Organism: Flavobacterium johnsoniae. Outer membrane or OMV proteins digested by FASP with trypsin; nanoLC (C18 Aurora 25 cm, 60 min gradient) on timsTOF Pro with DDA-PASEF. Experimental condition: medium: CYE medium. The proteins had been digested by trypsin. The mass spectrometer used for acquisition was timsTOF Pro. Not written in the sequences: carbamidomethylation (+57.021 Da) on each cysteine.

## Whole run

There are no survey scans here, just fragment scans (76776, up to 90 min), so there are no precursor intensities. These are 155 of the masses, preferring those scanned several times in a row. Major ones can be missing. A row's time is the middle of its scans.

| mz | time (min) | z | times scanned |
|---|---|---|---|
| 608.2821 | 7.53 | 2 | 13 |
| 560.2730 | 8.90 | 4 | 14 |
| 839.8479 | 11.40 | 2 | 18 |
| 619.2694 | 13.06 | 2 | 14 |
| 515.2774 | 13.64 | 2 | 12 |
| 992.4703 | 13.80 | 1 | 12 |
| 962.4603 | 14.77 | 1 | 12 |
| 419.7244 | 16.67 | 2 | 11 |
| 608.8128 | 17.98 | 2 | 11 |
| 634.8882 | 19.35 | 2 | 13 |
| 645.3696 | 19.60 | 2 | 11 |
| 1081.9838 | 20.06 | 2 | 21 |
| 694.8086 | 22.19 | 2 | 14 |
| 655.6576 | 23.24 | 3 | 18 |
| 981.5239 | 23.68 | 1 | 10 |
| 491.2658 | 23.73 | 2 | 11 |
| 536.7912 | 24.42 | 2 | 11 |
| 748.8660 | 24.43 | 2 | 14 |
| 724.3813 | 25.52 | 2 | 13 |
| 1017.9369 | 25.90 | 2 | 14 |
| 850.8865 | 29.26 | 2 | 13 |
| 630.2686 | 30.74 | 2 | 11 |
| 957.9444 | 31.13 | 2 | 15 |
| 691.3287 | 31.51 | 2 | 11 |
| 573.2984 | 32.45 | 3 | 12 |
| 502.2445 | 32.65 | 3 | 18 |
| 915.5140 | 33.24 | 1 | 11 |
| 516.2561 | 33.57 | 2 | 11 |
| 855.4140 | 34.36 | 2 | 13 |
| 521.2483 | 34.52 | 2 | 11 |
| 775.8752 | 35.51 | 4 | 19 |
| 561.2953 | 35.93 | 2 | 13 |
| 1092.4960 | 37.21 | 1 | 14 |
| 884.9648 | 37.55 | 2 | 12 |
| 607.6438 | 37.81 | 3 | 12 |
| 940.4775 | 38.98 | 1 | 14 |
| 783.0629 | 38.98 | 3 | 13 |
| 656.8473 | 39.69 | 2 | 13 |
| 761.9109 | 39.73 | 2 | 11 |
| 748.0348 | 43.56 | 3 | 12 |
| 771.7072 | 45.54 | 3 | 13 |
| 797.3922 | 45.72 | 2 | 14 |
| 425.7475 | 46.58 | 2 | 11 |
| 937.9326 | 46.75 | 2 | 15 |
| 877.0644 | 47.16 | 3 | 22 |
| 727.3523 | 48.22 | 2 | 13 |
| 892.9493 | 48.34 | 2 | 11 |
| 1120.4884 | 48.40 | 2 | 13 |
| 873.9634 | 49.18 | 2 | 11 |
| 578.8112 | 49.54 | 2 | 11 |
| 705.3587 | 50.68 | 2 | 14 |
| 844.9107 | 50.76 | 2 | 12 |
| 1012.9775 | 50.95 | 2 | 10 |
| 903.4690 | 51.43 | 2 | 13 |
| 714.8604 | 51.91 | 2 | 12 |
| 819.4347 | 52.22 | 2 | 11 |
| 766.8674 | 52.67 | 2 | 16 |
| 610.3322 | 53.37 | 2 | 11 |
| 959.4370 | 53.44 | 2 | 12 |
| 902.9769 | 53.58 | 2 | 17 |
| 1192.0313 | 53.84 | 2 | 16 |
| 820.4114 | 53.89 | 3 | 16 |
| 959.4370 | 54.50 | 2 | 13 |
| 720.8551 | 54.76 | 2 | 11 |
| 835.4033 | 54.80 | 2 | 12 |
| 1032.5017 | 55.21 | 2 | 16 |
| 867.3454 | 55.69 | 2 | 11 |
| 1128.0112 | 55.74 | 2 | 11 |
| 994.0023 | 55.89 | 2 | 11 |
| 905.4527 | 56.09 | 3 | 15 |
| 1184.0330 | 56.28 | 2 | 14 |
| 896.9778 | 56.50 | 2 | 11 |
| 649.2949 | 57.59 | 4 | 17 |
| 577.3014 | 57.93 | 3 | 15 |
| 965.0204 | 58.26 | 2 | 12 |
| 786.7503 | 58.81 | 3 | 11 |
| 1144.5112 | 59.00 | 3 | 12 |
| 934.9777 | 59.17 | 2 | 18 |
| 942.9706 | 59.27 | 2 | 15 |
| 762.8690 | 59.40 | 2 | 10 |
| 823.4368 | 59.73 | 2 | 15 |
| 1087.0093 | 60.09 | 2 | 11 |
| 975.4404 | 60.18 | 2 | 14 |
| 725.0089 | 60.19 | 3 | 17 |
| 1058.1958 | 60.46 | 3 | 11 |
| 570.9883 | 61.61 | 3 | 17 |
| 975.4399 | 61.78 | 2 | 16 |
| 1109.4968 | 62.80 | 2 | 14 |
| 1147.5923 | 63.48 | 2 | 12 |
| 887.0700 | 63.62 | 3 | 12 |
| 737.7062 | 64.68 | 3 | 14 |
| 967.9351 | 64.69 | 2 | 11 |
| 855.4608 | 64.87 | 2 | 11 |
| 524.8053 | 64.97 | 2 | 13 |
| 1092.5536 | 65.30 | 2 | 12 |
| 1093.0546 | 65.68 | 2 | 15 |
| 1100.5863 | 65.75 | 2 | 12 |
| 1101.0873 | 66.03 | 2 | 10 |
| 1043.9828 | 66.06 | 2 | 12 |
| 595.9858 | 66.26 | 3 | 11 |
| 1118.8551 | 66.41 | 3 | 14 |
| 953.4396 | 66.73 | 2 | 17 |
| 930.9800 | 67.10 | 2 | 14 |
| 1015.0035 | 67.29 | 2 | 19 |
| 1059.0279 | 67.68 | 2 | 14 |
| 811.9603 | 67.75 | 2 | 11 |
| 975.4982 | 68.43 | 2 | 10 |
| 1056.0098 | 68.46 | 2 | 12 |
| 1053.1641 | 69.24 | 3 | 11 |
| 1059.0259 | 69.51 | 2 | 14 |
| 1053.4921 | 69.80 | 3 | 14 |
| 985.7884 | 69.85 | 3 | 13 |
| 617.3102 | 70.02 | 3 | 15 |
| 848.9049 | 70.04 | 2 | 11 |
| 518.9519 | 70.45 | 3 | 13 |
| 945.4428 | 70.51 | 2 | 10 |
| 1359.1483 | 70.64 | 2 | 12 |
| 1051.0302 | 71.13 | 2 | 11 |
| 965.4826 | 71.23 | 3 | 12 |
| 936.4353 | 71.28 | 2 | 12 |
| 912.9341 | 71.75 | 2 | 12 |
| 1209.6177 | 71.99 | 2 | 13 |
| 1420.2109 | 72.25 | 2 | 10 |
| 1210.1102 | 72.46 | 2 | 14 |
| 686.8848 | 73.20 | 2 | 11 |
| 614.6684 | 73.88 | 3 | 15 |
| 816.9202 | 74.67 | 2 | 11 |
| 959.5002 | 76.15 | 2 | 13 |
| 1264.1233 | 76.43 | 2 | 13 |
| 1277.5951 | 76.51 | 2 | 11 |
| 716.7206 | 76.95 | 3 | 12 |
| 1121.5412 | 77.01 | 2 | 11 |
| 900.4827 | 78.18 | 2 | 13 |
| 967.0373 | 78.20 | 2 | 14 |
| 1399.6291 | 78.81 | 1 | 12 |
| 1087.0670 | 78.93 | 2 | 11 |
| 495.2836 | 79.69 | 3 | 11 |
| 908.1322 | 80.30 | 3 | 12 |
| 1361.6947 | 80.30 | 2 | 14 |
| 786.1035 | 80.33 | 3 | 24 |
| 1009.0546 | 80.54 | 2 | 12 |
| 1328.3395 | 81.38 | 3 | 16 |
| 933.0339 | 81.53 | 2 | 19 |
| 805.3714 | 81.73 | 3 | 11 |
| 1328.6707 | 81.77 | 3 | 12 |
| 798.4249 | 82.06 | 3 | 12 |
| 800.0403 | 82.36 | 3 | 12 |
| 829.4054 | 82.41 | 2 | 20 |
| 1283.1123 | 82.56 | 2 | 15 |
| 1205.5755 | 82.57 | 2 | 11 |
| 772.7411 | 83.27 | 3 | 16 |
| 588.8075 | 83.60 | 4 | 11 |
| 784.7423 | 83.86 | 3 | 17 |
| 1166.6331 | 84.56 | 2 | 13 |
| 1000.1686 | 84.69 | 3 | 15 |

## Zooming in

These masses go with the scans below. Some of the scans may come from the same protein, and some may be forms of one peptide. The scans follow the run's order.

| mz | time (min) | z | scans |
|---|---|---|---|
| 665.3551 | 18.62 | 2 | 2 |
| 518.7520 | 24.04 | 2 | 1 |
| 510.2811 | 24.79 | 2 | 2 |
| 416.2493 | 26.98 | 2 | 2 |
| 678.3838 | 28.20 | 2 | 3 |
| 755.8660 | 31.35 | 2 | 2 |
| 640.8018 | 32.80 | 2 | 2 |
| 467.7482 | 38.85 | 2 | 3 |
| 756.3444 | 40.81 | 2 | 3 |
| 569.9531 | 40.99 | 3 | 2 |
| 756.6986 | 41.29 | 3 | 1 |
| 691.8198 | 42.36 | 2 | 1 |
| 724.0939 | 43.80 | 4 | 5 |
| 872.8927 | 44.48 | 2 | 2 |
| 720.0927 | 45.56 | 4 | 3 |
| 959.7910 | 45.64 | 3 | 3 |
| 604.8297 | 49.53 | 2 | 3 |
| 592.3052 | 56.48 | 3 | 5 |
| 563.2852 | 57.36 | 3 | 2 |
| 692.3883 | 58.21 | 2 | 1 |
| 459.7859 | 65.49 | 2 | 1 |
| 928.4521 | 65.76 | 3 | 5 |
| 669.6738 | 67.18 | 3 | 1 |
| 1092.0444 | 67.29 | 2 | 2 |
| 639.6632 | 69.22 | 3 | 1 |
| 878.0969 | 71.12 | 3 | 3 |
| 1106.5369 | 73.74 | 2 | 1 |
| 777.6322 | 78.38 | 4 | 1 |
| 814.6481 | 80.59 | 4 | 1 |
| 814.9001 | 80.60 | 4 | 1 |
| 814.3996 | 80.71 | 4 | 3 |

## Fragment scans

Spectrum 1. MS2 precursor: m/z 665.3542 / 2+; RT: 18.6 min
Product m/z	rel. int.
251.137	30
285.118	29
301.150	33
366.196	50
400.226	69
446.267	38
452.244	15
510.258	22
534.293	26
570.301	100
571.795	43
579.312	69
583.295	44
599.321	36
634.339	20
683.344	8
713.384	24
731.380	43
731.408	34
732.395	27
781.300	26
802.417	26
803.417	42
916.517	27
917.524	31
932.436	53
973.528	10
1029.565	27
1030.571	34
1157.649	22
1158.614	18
Top candidate: TAQGGLAPTSPTTK
Posterior probability: 0.75
Next best: TAQGGIAPTSPTTK, probability 0.15
Mass alone cannot separate the I and L versions.
Source protein: Peptidase subfamily M43A (Fjoh_4597, A5FB17)
Labelled peaks (top candidate): 570.30 (y12-H2O^2), 579.31 (y12^2), 366.20 (y7^2), 731.38 (y7), 446.27 (y4), 599.32 (b7), 1030.57 (y11 isotope), 301.15 (b3), 1029.57 (y11), 802.42 (y8), 713.38 (y7-H2O), 510.26 (b6-H2O), 634.34 (y6)

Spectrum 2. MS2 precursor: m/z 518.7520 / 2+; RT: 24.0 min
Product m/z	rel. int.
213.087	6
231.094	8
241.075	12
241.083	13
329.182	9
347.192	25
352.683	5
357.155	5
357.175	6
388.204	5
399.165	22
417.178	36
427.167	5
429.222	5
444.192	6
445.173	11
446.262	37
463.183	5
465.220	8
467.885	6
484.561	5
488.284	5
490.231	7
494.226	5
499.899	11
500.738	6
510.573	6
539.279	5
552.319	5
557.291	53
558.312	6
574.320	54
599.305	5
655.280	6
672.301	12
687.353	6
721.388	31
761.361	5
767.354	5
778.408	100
Top candidate: EEGFQVEAK
Posterior probability: 0.99
Source protein: Hypothetical lipoprotein (Fjoh_3417, A5FEE3)
Labelled peaks: 778.41 (y7), 574.32 (y5), 557.29 (y5-NH3), 446.26 (y4), 721.39 (y6), 347.19 (y3), 241.08 (b2-H2O), 672.30 (b6-H2O), 445.17 (b4-H2O), 329.18 (y3-H2O), 231.09 (a2), 357.18 (internal QVE), 463.18 (b4), 352.68 (y6-NH3^2)

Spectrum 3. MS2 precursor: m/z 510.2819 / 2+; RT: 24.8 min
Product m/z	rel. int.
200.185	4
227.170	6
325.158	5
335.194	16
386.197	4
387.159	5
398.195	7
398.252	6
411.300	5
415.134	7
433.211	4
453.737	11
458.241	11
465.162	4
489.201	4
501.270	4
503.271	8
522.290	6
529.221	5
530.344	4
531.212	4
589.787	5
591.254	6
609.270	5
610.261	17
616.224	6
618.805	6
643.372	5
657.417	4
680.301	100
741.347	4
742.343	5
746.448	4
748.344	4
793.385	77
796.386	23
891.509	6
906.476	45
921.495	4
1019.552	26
Top candidate: ILIACNSTK
Posterior probability: 0.99
Source protein: Peptidase family S9B, dipeptidylpeptidase IV domain protein (Fjoh_1419, A5FK22)
Labelled peaks: 680.30 (y6), 793.39 (y7), 906.48 (y8), 1019.55 (precursor), 335.19 (y3), 453.74 (y8^2), 458.24 (internal LIAC), 591.25 (y5-H2O), 609.27 (y5), 411.30 (b4), 501.27 (precursor-H2O^2)

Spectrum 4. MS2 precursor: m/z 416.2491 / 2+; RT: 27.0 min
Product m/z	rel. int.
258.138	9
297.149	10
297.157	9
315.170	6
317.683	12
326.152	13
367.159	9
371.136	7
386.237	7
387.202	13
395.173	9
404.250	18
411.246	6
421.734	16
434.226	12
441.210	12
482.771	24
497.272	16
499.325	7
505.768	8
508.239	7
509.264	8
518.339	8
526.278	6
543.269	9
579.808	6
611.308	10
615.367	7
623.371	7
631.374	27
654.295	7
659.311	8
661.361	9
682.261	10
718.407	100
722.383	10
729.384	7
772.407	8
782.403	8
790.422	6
Top candidate: ISNISIGK
Posterior probability: 0.98
Source protein: Hypothetical lipoprotein (Fjoh_3417, A5FEE3)
Labelled peaks: 718.41 (y7), 631.37 (y6), 404.25 (y4), 497.27 (b5-H2O), 297.16 (b3-H2O), 386.24 (y4-H2O), 499.33 (y5-H2O), 315.17 (b3)

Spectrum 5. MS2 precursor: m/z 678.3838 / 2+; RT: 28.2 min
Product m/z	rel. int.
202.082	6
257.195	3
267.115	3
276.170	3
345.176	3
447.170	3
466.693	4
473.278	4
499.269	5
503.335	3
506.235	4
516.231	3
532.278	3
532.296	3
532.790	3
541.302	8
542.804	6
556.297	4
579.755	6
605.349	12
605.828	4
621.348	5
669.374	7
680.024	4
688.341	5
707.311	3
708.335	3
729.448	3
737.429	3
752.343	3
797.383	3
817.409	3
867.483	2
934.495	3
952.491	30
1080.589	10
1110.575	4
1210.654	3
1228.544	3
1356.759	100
Top candidate: FKKSETEFLVK
Posterior probability: 0.90
Source protein: Hypothetical lipoprotein (Fjoh_3417, A5FEE3)
Labelled peaks: 952.49 (y8), 1080.59 (y9), 669.37 (precursor-H2O^2), 473.28 (b4-H2O), 1110.58 (b9), 532.28 (y9-NH3^2), 447.17 (internal SETE), 345.18 (internal KSE), 276.17 (b2), 934.50 (y8-H2O)

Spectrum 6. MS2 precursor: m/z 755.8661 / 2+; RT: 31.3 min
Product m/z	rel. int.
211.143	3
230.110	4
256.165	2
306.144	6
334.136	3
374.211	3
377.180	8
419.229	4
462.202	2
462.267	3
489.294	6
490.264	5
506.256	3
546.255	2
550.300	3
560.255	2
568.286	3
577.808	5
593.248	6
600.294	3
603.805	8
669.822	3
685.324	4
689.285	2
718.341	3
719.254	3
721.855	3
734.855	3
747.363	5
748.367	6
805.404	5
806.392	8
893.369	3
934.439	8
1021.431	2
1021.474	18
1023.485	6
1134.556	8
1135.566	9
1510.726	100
Top candidate: AAYAISEGGSDWRK
Posterior probability: 0.99
Source protein: prolyl oligopeptidase (SAMN05444388_101632, A0A1M5GZK3)
Labelled peaks: 1510.73 (precursor), 1021.47 (y9), 1135.57 (y10 isotope), 934.44 (y8), 1134.56 (y10), 377.18 (b4), 748.37 (y6), 306.14 (b3), 489.29 (y3), 747.36 (precursor-NH3^2), 805.40 (y7), 490.26 (b5), 419.23 (internal AYAI)

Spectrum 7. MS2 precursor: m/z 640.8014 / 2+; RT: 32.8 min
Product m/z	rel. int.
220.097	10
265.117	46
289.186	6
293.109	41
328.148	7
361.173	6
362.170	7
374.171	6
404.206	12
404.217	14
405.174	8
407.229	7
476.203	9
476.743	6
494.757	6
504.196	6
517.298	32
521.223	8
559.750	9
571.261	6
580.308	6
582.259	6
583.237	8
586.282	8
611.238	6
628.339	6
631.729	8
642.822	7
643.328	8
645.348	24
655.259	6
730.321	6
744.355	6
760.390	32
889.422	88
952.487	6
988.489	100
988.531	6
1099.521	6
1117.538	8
Top candidate: YEVEDQIDAAK
Posterior probability: 0.99
Source protein: Peptidase family S9B, dipeptidylpeptidase IV domain protein (Fjoh_1419, A5FK22)
Labelled peaks: 988.49 (y9), 889.42 (y8), 265.12 (a2), 293.11 (b2), 517.30 (y5), 760.39 (y7), 645.35 (y6), 404.22 (y4), 521.22 (b4), 1117.54 (y10), 628.34 (y6-NH3), 374.17 (b3-H2O), 1099.52 (y10-H2O), 289.19 (y3), 494.76 (y9^2)

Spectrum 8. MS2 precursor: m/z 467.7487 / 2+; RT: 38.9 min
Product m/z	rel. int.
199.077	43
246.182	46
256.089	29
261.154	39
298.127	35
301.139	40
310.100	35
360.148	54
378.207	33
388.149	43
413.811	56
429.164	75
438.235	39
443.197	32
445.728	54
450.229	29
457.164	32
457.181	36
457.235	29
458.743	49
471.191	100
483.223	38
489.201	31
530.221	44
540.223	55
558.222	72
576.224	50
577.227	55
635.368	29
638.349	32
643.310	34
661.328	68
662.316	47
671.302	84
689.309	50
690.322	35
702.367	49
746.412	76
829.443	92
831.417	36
Top candidate: SET(-18.01)EFLVK
Posterior probability: 0.50
Next best: SE(-18.01)TEFLVK, probability 0.25; S(-18.01)ETEFLVK, probability 0.10; none of these, probability 0.15
Positional isomers that this scan does not fully resolve.
Source protein: Hypothetical lipoprotein (Fjoh_3417, A5FEE3)
Labelled peaks (top candidate): 829.44 (y7-H2O), 671.30 (b6-H2O), 429.16 (b4), 558.22 (b5-H2O), 576.22 (b5), 689.31 (b6), 458.74 (precursor-H2O^2), 246.18 (y2), 635.37 (y5)

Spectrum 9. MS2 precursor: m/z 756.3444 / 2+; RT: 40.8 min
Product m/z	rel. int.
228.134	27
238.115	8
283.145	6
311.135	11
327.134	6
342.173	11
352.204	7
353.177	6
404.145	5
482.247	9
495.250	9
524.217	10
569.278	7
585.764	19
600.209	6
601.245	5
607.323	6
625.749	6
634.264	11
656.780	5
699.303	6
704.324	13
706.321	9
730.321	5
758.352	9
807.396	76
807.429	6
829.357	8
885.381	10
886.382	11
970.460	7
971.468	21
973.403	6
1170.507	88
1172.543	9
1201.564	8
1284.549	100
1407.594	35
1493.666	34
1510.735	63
Top candidate: NINPTSGGSDSMFGK
Posterior probability: 0.90
Source protein: Putative tail fiber protein gp53-like C-terminal domain-containing protein (Fjoh_2057, A5FI81)
Labelled peaks: 1284.55 (y13), 1170.51 (y12), 228.13 (b2), 585.76 (y12^2), 634.26 (y13-NH3^2), 342.17 (b3), 886.38 (y9 isotope), 885.38 (y9), 482.25 (y4), 569.28 (y5)

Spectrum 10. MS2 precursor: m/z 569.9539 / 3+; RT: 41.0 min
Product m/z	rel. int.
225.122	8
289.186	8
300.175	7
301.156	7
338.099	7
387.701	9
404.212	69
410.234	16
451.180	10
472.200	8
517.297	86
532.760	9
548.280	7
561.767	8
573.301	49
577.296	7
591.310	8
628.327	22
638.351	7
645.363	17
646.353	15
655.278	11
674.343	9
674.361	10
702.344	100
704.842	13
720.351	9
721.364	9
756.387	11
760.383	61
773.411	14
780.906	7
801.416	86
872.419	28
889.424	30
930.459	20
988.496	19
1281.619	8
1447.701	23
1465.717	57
Relative to scan 7, this peptide measures about 427.25 Da heavier. Recurring here: that scan's y3, y4, y5, y6, y7, y8 and y9. Moved by the same mass: that scan's b2 to 720.35 (b6 here).
Top candidate: ELGKYEVEDQIDAAK
Posterior probability: 0.99
Source protein: Peptidase family S9B, dipeptidylpeptidase IV domain protein (Fjoh_1419, A5FK22)
Labelled peaks: 702.34 (b6-H2O), 517.30 (y5), 801.42 (b7-H2O), 404.21 (y4), 760.38 (y7), 1465.72 (y13), 573.30 (b5-H2O), 889.42 (y8), 1447.70 (y13-H2O), 628.33 (y6-NH3), 930.46 (b8-H2O), 988.50 (y9), 645.36 (y6), 410.23 (b4-H2O), 704.84 (y12^2), 720.35 (b6), 472.20 (internal VEDQ), 289.19 (y3), 225.12 (b2-H2O), 591.31 (b5), 780.91 (y14-H2O^2)

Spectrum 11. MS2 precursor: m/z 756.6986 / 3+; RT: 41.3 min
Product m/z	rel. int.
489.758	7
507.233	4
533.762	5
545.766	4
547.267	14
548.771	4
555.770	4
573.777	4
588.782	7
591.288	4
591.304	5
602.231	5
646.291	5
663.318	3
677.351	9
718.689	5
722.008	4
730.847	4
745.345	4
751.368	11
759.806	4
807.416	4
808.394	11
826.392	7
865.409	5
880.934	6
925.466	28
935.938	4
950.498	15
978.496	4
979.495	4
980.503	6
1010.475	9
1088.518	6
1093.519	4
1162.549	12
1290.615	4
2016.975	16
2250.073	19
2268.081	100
Top candidate: NHKELADGIDSYTFDASEKK
Posterior probability: 0.90
Source protein: Peptidase family S9B, dipeptidylpeptidase IV domain protein (Fjoh_1419, A5FK22)
Labelled peaks: 2268.08 (precursor), 925.47 (y8), 2016.98 (y18), 950.50 (a9), 547.27 (b10^2), 1162.55 (b11-H2O), 808.39 (b7), 677.35 (y6), 489.76 (b9^2), 1088.52 (y9), 865.41 (b8), 1093.52 (b10), 979.50 (b9 isotope), 978.50 (b9), 730.85 (y13^2), 935.94 (y17-H2O^2), 663.32 (b12-H2O^2)

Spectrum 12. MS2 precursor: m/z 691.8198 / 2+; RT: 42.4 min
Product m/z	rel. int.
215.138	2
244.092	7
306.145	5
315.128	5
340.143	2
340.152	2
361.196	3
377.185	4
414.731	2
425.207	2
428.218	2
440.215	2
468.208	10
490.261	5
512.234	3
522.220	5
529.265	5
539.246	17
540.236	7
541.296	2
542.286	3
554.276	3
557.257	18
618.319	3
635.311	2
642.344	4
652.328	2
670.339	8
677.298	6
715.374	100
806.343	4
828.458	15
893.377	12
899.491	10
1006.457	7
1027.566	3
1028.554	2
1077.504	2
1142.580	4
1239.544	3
Compared with scan 6, the neutral mass is about 128.09 Da lighter. The peaks in common include scan 6's b3, b4 and b5. Shifted by that mass: that scan's y3 to 361.20 (y2 here), y7 to 677.30 (y6 here), y8 to 806.34 (y7 here), y9 to 893.38 (y8 here), y10 to 1006.46 (y9 here).
Top candidate: AAYAISEGGSDWR
Posterior probability: 0.99
Source protein: prolyl oligopeptidase (SAMN05444388_101632, A0A1M5GZK3)
Labelled peaks: 539.25 (y10^2), 893.38 (y8), 1006.46 (y9), 244.09 (internal EGG), 677.30 (y6), 490.26 (b5), 306.15 (b3), 377.19 (b4), 806.34 (y7), 361.20 (y2), 1077.50 (y10)

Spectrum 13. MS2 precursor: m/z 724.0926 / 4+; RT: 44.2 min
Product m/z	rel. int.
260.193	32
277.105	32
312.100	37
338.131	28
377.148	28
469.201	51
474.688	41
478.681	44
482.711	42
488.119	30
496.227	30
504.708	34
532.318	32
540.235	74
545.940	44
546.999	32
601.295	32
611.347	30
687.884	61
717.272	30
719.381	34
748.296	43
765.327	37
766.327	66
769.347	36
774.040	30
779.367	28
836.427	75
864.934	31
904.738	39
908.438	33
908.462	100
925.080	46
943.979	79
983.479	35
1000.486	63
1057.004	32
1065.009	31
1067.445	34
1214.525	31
Top candidate: YM(+15.99)QTPQENASGYDQNSPINHVDKLK
Posterior probability: 0.60
Next best: none of these, probability 0.40
Source protein: Peptidase family S9B, dipeptidylpeptidase IV domain protein (Fjoh_1419, A5FK22), if the peptide is right
Labelled peaks: 1000.49 (y18^2), 687.88 (y12-H2O^2), 748.30 (b6-NH3), 765.33 (b6), 260.19 (y2), 532.32 (y9^2), 1065.01 (y19^2)

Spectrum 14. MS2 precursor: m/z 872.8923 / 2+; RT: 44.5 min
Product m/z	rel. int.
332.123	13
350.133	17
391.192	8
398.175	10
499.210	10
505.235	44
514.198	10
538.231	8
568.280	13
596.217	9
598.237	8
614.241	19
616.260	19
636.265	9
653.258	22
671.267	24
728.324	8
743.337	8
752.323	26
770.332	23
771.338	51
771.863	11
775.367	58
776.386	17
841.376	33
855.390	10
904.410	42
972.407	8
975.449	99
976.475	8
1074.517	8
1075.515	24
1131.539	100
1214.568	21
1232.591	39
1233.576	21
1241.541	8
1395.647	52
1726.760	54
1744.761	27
Top candidate: DSFYTGVAEGNVNSER
Posterior probability: 0.99
Source protein: Metal dependent phosphohydrolase (Fjoh_2905, A5FFU3)
Labelled peaks: 1131.54 (y11), 975.45 (y9), 775.37 (y7), 1395.65 (y13), 505.24 (y4), 904.41 (y8), 1232.59 (y12), 841.38 (b8), 752.32 (b7-H2O), 671.27 (b6), 770.33 (b7), 653.26 (b6-H2O), 1214.57 (y12-H2O), 614.24 (b5), 350.13 (b3), 332.12 (b3-H2O), 771.86 (y14^2), 391.19 (y3), 1074.52 (y10)

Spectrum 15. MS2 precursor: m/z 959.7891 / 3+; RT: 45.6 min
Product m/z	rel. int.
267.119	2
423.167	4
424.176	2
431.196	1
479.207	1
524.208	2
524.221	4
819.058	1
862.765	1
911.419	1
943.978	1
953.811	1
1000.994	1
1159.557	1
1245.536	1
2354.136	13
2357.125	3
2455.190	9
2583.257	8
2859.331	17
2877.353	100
Top candidate: YMQTPQENASGYDQNSPINHVDKLK
Posterior probability: 0.60
Next best: none of these, probability 0.40
Source protein: Peptidase family S9B, dipeptidylpeptidase IV domain protein (Fjoh_1419, A5FK22), if the peptide is right
Labelled peaks: 2877.35 (precursor), 2354.14 (y21), 2455.19 (y22), 2583.26 (y23), 423.17 (b3), 524.22 (b4), 267.12 (a2), 1245.54 (b22^2)

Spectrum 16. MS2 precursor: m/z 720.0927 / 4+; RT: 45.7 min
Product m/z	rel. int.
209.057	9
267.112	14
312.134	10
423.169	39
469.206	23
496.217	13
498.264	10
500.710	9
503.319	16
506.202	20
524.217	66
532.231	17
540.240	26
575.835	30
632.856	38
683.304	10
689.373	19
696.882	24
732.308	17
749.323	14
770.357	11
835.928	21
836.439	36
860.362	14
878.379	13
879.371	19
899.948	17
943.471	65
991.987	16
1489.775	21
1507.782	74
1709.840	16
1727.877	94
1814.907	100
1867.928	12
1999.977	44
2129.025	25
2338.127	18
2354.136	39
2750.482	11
Top candidate: YMQTPQENASGYDQNSPINHVDKLK
Posterior probability: 0.99
Source protein: Peptidase family S9B, dipeptidylpeptidase IV domain protein (Fjoh_1419, A5FK22)
Labelled peaks: 1814.91 (y16), 1727.88 (y15), 1507.78 (y13), 524.22 (b4), 943.47 (y17^2), 1999.98 (y18), 2354.14 (y21), 423.17 (b3), 632.86 (y11^2), 575.84 (y10^2), 540.24 (internal PQENA), 2129.03 (y19), 696.88 (y12^2), 469.21 (internal PQEN), 1489.78 (y13-H2O), 835.93 (y14^2), 506.20 (b4-H2O), 732.31 (b6-NH3), 1709.84 (y15-H2O), 503.32 (y4), 991.99 (y18-NH3^2), 267.11 (a2), 749.32 (b6), 860.36 (b7-H2O), 878.38 (b7), 1867.93 (y17-H2O)

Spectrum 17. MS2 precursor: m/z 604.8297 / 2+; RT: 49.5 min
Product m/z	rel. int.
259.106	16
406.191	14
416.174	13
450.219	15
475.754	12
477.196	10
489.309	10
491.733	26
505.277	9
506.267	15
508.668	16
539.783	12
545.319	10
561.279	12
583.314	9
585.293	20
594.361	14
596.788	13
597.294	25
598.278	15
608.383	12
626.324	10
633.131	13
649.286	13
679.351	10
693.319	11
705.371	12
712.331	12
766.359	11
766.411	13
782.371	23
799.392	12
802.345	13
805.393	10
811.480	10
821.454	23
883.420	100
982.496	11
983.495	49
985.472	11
Top candidate: LIVTANFSSEK
Posterior probability: 0.65
Next best: IIVTANFSSEK, probability 0.30
Mass alone cannot separate the I and L versions.
Source protein: Glycosidase (SAMN05444388_105341, A0A1M5PF01)
Labelled peaks (top candidate): 883.42 (y8), 597.29 (y5), 782.37 (y7), 450.22 (y4), 594.36 (b6-H2O), 539.78 (y10-NH3^2), 693.32 (y6-H2O), 982.50 (y9)

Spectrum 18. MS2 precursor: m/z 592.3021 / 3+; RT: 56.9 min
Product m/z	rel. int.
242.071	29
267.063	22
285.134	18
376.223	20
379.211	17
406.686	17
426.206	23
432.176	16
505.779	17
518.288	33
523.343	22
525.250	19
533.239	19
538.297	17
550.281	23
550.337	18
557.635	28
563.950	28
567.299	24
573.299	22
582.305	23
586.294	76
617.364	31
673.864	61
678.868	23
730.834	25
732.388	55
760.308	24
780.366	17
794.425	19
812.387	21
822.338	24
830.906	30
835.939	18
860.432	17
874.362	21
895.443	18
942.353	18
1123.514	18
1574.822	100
Top candidate: NSEVSLHIYDVAAGTAK
Posterior probability: 0.90
Source protein: Peptidase family S9B, dipeptidylpeptidase IV domain protein (Fjoh_1419, A5FK22)
Labelled peaks: 586.29 (precursor-H2O^3), 732.39 (y8), 518.29 (y6), 617.36 (y7), 573.30 (y11^2), 376.22 (y4), 895.44 (y9)

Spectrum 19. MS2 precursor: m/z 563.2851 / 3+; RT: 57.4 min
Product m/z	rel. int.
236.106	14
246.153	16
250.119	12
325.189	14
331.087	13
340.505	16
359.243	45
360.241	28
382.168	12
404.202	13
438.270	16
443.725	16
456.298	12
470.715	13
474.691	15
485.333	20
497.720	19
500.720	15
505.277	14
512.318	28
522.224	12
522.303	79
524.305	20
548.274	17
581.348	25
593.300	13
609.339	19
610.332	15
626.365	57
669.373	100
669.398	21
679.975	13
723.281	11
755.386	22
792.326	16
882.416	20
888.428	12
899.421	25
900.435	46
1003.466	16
Top candidate: KVDLGNYNDFYIAR
Posterior probability: 0.90
Source protein: Peptidase family S9B, dipeptidylpeptidase IV domain protein (Fjoh_1419, A5FK22) (or a close relative)
Labelled peaks: 669.37 (y5), 522.30 (y4), 359.24 (y3), 609.34 (b6-H2O), 246.15 (y2), 438.27 (b4-H2O), 443.73 (b8-H2O^2), 505.28 (y4-NH3), 325.19 (b3-H2O)

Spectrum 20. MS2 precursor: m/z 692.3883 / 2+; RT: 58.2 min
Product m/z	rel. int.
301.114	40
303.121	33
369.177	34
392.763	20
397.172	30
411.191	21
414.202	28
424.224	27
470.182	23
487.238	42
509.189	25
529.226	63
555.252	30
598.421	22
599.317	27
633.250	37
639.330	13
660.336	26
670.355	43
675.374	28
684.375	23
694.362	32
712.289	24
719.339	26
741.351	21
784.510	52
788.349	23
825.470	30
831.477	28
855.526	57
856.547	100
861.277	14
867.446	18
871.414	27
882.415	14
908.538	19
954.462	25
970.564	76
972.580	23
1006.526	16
Top candidate: GNELN(+0.98)AWILKPK
Posterior probability: 0.35
Next best: none of these, probability 0.65
Source protein: Peptidase family S9B, dipeptidylpeptidase IV domain protein (Fjoh_1419, A5FK22), if the peptide is right
Labelled peaks: 970.56 (y8), 529.23 (b5), 784.51 (y6), 301.11 (b3), 397.17 (b4-NH3), 414.20 (b4), 598.42 (y5), 392.76 (y6^2), 882.42 (b8-NH3)

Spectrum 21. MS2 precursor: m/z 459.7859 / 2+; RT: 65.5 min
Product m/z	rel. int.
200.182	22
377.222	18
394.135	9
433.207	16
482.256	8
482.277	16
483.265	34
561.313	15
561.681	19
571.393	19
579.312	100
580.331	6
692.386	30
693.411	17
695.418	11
Top candidate: ILLPSFTK
Posterior probability: 0.90
Source protein: SsrA-binding protein (SAMN05444388_11588, A0A1M5V1A7)
Labelled peaks: 579.31 (y5), 692.39 (y6), 377.22 (y3-H2O), 433.21 (internal PSFT), 561.31 (y5-H2O), 482.26 (y4)

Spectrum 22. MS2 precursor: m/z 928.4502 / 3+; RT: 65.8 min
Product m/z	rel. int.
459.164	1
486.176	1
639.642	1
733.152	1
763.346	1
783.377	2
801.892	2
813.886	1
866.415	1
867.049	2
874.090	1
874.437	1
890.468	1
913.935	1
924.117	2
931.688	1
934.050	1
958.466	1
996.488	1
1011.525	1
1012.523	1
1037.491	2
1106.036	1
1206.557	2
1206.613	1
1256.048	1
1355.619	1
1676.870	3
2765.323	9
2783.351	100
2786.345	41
Top candidate: YPIGTCANETPTALHTVYTFSPQSK
Posterior probability: 0.60
Next best: none of these, probability 0.40
Source protein: Hypothetical lipoprotein (Fjoh_3417, A5FEE3), if the peptide is right
Labelled peaks: 2783.35 (precursor), 1676.87 (y15), 1037.49 (b19-NH3^2), 874.09 (y24^3), 913.94 (b17^2), 763.35 (b7), 813.89 (b15^2)

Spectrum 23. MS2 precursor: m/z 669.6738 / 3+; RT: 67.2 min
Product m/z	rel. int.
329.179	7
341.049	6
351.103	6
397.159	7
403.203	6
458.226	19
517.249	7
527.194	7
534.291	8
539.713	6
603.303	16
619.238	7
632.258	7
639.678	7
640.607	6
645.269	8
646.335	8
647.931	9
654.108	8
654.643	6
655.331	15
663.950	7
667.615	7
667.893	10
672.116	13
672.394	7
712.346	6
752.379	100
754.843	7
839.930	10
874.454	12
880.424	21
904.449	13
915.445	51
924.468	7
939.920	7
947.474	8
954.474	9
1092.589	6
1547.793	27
Top candidate: ISQMGLSYLVYPGANHTR
Posterior probability: 0.90
Source protein: Metal dependent phosphohydrolase (Fjoh_2905, A5FFU3)
Labelled peaks: 752.38 (y7), 915.45 (y8), 1547.79 (y14), 880.42 (b8), 458.23 (y8^2), 655.33 (y6), 839.93 (y15^2), 947.47 (y17^2), 329.18 (b3), 517.25 (b5), 1092.59 (b10)

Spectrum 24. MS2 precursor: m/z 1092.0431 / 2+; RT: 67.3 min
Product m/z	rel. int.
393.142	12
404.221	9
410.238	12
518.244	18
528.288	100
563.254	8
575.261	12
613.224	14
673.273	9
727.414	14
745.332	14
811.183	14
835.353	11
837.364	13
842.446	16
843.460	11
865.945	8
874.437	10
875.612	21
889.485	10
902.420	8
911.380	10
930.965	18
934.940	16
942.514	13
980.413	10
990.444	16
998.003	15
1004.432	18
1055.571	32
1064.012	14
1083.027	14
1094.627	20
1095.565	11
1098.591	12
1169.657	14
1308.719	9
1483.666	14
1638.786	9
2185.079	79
Top candidate: STTIGDNYYLNVNSIPNAAR
Posterior probability: 0.90
Source protein: TonB-dependent receptor (Fjoh_4493, A5FBD0)
Labelled peaks: 528.29 (y5), 1055.57 (y10), 842.45 (y8), 998.00 (y18^2), 1083.03 (precursor-H2O^2), 575.26 (b6), 393.14 (internal DNY), 835.35 (b8-NH3), 1638.79 (b15-NH3)

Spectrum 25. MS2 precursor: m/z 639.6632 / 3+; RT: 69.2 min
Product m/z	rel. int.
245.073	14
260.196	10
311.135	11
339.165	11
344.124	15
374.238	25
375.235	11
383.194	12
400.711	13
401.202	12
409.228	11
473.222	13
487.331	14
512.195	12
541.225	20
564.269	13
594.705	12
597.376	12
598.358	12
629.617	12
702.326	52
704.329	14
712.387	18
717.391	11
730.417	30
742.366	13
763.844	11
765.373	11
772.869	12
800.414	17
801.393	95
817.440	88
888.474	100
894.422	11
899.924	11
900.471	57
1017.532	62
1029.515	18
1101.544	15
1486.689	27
Top candidate: DKTIEDVVEASDQLNLK
Posterior probability: 0.99
Source protein: Metal dependent phosphohydrolase (Fjoh_2905, A5FFU3)
Labelled peaks: 888.47 (y8), 801.39 (b7), 817.44 (y7), 1017.53 (y9), 900.47 (b8), 702.33 (b6), 730.42 (y6), 374.24 (y3), 1029.52 (b9), 712.39 (y6-H2O), 800.41 (y7-NH3), 487.33 (y4), 400.71 (y7-NH3^2), 598.36 (y5-NH3), 401.20 (b7^2), 409.23 (y7^2), 260.20 (y2)

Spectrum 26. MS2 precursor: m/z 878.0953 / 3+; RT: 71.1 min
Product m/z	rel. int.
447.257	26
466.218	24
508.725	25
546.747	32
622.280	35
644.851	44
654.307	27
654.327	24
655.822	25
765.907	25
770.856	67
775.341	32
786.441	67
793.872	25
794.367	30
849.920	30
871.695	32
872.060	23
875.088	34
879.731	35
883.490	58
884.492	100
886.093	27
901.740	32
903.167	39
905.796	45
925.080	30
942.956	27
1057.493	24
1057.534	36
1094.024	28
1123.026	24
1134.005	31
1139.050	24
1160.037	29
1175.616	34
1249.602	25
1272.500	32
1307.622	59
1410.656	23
Top candidate: EYKDSFTGSSIELEYPPIENSVK
Posterior probability: 0.90
Source protein: Putative tail fiber protein gp53-like C-terminal domain-containing protein (Fjoh_2057, A5FI81)
Labelled peaks: 786.44 (y7), 883.49 (y8), 644.85 (y11^2), 1175.62 (y10), 794.37 (b14^2 isotope), 447.26 (y4), 765.91 (y13^2), 793.87 (b14^2)

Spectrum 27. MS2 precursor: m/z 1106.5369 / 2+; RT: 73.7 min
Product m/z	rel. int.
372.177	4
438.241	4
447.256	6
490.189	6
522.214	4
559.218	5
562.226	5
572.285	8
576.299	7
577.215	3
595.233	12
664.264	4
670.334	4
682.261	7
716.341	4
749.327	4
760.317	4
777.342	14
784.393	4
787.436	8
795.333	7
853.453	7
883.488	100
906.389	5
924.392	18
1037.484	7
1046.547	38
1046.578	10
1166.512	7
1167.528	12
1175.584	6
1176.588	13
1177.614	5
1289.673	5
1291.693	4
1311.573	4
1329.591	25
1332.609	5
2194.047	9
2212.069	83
Top candidate: DSFTGSSIELEYPPIENSVK
Posterior probability: 0.90
Source protein: Putative tail fiber protein gp53-like C-terminal domain-containing protein (Fjoh_2057, A5FI81)
Labelled peaks: 883.49 (y8), 2212.07 (precursor), 1046.55 (y9), 1329.59 (b12), 924.39 (b9), 777.34 (b8-H2O), 595.23 (b6), 1037.48 (b10), 576.30 (y5), 682.26 (b7), 1166.51 (b11), 1175.58 (y10), 490.19 (b5-H2O), 447.26 (y4), 906.39 (b9-H2O), 1311.57 (b12-H2O), 372.18 (internal ELE), 664.26 (b7-H2O), 577.22 (b6-H2O)

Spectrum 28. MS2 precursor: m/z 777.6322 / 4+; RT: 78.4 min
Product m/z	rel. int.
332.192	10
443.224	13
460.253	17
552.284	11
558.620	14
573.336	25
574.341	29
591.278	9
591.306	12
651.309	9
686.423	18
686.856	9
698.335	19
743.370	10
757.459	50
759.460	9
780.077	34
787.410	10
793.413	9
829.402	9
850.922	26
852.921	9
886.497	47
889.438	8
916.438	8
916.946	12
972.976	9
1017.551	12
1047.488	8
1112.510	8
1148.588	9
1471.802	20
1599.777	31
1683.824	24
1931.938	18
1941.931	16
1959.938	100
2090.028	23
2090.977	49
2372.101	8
Top candidate: LLIHGSGDDNVHVQNTMQMMEALIQANK
Posterior probability: 0.90
Source protein: Peptidase family S9B, dipeptidylpeptidase IV domain protein (Fjoh_1419, A5FK22)
Labelled peaks: 1959.94 (b18), 757.46 (y7), 2090.98 (b19), 886.50 (y8), 1599.78 (b15), 850.92 (b16^2), 573.34 (y5), 1683.82 (b16-NH3), 686.42 (y6), 1931.94 (a18), 460.25 (y4), 1941.93 (b18-H2O), 443.22 (y4-NH3), 1017.55 (y9), 916.95 (y16-NH3^2), 552.28 (b11-H2O^2), 332.19 (y3), 743.37 (b14^2), 793.41 (b8), 1148.59 (y10), 916.44 (b17^2)

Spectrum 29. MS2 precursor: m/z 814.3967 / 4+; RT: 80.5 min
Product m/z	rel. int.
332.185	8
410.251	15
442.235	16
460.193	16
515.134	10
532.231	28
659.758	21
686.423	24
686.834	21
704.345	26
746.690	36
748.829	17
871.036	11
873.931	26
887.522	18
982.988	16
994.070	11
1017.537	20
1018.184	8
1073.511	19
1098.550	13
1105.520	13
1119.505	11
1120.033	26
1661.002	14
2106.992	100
Relative to scan 28, this peptide measures about 147.06 Da heavier. Recurring here: that scan's y6 and y9. Shifted by that mass: that scan's b18 to 2106.99 (b19 here).
Top candidate: FLLIHGSGDDNVHVQNTMQMMEALIQANK
Posterior probability: 0.60
Next best: none of these, probability 0.40
Source protein: Peptidase family S9B, dipeptidylpeptidase IV domain protein (Fjoh_1419, A5FK22), if the peptide is right
Labelled peaks: 2106.99 (b19), 746.69 (b20^3), 873.93 (b16^2), 704.35 (y12^2), 686.42 (y6), 1017.54 (y9), 1119.51 (b20^2)

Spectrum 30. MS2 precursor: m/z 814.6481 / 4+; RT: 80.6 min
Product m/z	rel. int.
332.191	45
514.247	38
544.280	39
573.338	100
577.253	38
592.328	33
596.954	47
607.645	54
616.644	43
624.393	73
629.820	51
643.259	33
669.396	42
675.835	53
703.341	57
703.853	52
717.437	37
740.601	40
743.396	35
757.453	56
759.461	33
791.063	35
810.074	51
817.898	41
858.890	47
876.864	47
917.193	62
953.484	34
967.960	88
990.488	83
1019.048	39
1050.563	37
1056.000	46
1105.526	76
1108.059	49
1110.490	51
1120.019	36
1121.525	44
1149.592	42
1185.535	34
Top candidate: FLLIHGSGDDNVHVQN(+0.98)TMQMMEALIQANK
Posterior probability: 0.35
Next best: FLLIHGSGDDNVHVQNTMQ(+0.98)MMEALIQANK, probability 0.15; FLLIHGSGDDNVHVQ(+0.98)NTMQMMEALIQANK, probability 0.15; none of these, probability 0.35
Positional isomers that this scan does not fully resolve.
Source protein: Peptidase family S9B, dipeptidylpeptidase IV domain protein (Fjoh_1419, A5FK22), if the peptide is right
Labelled peaks (top candidate): 573.34 (y5), 624.39 (b5), 703.34 (b13^2), 757.45 (y7), 629.82 (y11-H2O^2), 332.19 (y3), 669.40 (y6-NH3), 1120.02 (b20^2), 1185.54 (b21^2)

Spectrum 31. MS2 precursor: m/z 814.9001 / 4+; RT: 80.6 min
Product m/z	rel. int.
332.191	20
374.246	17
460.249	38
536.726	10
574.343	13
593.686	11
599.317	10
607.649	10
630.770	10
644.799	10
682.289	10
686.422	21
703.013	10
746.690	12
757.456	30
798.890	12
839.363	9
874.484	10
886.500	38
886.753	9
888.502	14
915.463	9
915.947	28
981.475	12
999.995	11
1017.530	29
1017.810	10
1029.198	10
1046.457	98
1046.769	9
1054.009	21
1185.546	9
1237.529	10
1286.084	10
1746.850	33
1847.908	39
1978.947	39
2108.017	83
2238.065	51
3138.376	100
Top candidate: FLLIHGSGDDNVHVQNSMQM(+15.99)MEALIQANK
Posterior probability: 0.55
Next best: FLLIHGSGDDNVHVQNSM(+15.99)QMMEALIQANK, probability 0.35
Positional isomers that this scan does not fully resolve.
Source protein: a variant or close relative of Peptidase family S9B, dipeptidylpeptidase IV domain protein (Fjoh_1419, A5FK22)
Labelled peaks (top candidate): 886.50 (y8), 460.25 (y4), 1746.85 (b16), 757.46 (y7), 1017.53 (y9), 686.42 (y6), 332.19 (y3), 374.25 (b3), 798.89 (precursor-CH4SO^4), 1286.08 (b23^2)

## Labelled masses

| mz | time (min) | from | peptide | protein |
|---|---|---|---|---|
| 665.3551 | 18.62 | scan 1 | TAQGGLAPTSPTTK (I or L uncertain) | Peptidase subfamily M43A (A5FB17) |
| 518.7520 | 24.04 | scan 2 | EEGFQVEAK | Hypothetical lipoprotein (A5FEE3) |
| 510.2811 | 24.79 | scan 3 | ILIACNSTK | Peptidase family S9B, dipeptidylpeptidase IV domain protein (A5FK22) |
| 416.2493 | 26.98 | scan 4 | ISNISIGK | Hypothetical lipoprotein (A5FEE3) |
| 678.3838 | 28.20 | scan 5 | FKKSETEFLVK | Hypothetical lipoprotein (A5FEE3) |
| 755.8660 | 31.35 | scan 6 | AAYAISEGGSDWRK | prolyl oligopeptidase (A0A1M5GZK3) |
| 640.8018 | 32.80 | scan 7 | YEVEDQIDAAK | Peptidase family S9B, dipeptidylpeptidase IV domain protein (A5FK22) |
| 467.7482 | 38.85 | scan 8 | SET(-18.01)EFLVK (site uncertain) | Hypothetical lipoprotein (A5FEE3) |
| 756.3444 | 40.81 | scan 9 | NINPTSGGSDSMFGK | Putative tail fiber protein gp53-like C-terminal domain-containing protein (A5FI81) |
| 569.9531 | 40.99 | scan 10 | ELGKYEVEDQIDAAK | Peptidase family S9B, dipeptidylpeptidase IV domain protein (A5FK22) |
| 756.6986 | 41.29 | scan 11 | NHKELADGIDSYTFDASEKK | Peptidase family S9B, dipeptidylpeptidase IV domain protein (A5FK22) |
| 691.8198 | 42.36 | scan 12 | AAYAISEGGSDWR | prolyl oligopeptidase (A0A1M5GZK3) |
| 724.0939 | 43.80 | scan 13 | YM(+15.99)QTPQENASGYDQNSPINHVDKLK (uncertain) | Peptidase family S9B, dipeptidylpeptidase IV domain protein (A5FK22), if the peptide is right |
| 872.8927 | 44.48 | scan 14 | DSFYTGVAEGNVNSER | Metal dependent phosphohydrolase (A5FFU3) |
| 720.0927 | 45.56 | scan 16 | YMQTPQENASGYDQNSPINHVDKLK | Peptidase family S9B, dipeptidylpeptidase IV domain protein (A5FK22) |
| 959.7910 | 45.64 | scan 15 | YMQTPQENASGYDQNSPINHVDKLK (uncertain) | Peptidase family S9B, dipeptidylpeptidase IV domain protein (A5FK22), if the peptide is right |
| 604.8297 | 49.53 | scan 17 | LIVTANFSSEK (I or L uncertain) | Glycosidase (A0A1M5PF01) |
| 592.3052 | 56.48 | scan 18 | NSEVSLHIYDVAAGTAK | Peptidase family S9B, dipeptidylpeptidase IV domain protein (A5FK22) |
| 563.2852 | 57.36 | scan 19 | KVDLGNYNDFYIAR | Peptidase family S9B, dipeptidylpeptidase IV domain protein (A5FK22) (or a close relative) |
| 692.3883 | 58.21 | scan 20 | GNELN(+0.98)AWILKPK (only a guess) | Peptidase family S9B, dipeptidylpeptidase IV domain protein (A5FK22), if the peptide is right |
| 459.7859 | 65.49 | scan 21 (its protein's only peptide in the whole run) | ILLPSFTK | SsrA-binding protein (A0A1M5V1A7) (rests on one peptide) |
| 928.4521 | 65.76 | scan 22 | YPIGTCANETPTALHTVYTFSPQSK (uncertain) | Hypothetical lipoprotein (A5FEE3), if the peptide is right |
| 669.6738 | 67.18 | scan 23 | ISQMGLSYLVYPGANHTR | Metal dependent phosphohydrolase (A5FFU3) |
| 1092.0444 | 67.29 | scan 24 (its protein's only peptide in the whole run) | STTIGDNYYLNVNSIPNAAR | TonB-dependent receptor (A5FBD0) (rests on one peptide) |
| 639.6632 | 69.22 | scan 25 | DKTIEDVVEASDQLNLK | Metal dependent phosphohydrolase (A5FFU3) |
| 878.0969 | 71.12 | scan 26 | EYKDSFTGSSIELEYPPIENSVK | Putative tail fiber protein gp53-like C-terminal domain-containing protein (A5FI81) |
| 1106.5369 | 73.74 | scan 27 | DSFTGSSIELEYPPIENSVK | Putative tail fiber protein gp53-like C-terminal domain-containing protein (A5FI81) |
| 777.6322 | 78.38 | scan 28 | LLIHGSGDDNVHVQNTMQMMEALIQANK | Peptidase family S9B, dipeptidylpeptidase IV domain protein (A5FK22) |
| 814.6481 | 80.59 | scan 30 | FLLIHGSGDDNVHVQN(+0.98)TMQMMEALIQANK (only a guess) | Peptidase family S9B, dipeptidylpeptidase IV domain protein (A5FK22), if the peptide is right |
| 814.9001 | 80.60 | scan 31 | FLLIHGSGDDNVHVQNSMQM(+15.99)MEALIQANK (site uncertain) | a variant or close relative of Peptidase family S9B, dipeptidylpeptidase IV domain protein (A5FK22) |
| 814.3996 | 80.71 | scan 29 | FLLIHGSGDDNVHVQNTMQMMEALIQANK (uncertain) | Peptidase family S9B, dipeptidylpeptidase IV domain protein (A5FK22), if the peptide is right |

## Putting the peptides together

- Scans 2, 4, 5 and 8: 4 peptides of Hypothetical lipoprotein (Fjoh_3417, A5FEE3). These scans cover residues 75-91 and 123-133 of its 138 residues. Scan 22 may belong here too.
- Scans 3, 7, 10, 11, 16, 18, 19, 28 and 31: 9 peptides of Peptidase family S9B, dipeptidylpeptidase IV domain protein (Fjoh_1419, A5FK22) or of its close relatives. Scans 13, 15, 20, 29 and 30 may belong here too.
- Scans 6 and 12: 2 peptides of prolyl oligopeptidase (SAMN05444388_101632, A0A1M5GZK3). These scans cover residues 153-166 of its 700 residues.
- Scans 9, 26 and 27: 3 peptides of Putative tail fiber protein gp53-like C-terminal domain-containing protein (Fjoh_2057, A5FI81). These scans cover residues 78-100 and 142-156 of its 381 residues.
- Scans 14, 23 and 25: 3 peptides of Metal dependent phosphohydrolase (Fjoh_2905, A5FFU3). These scans cover residues 40-57, 172-187 and 375-391 of its 409 residues.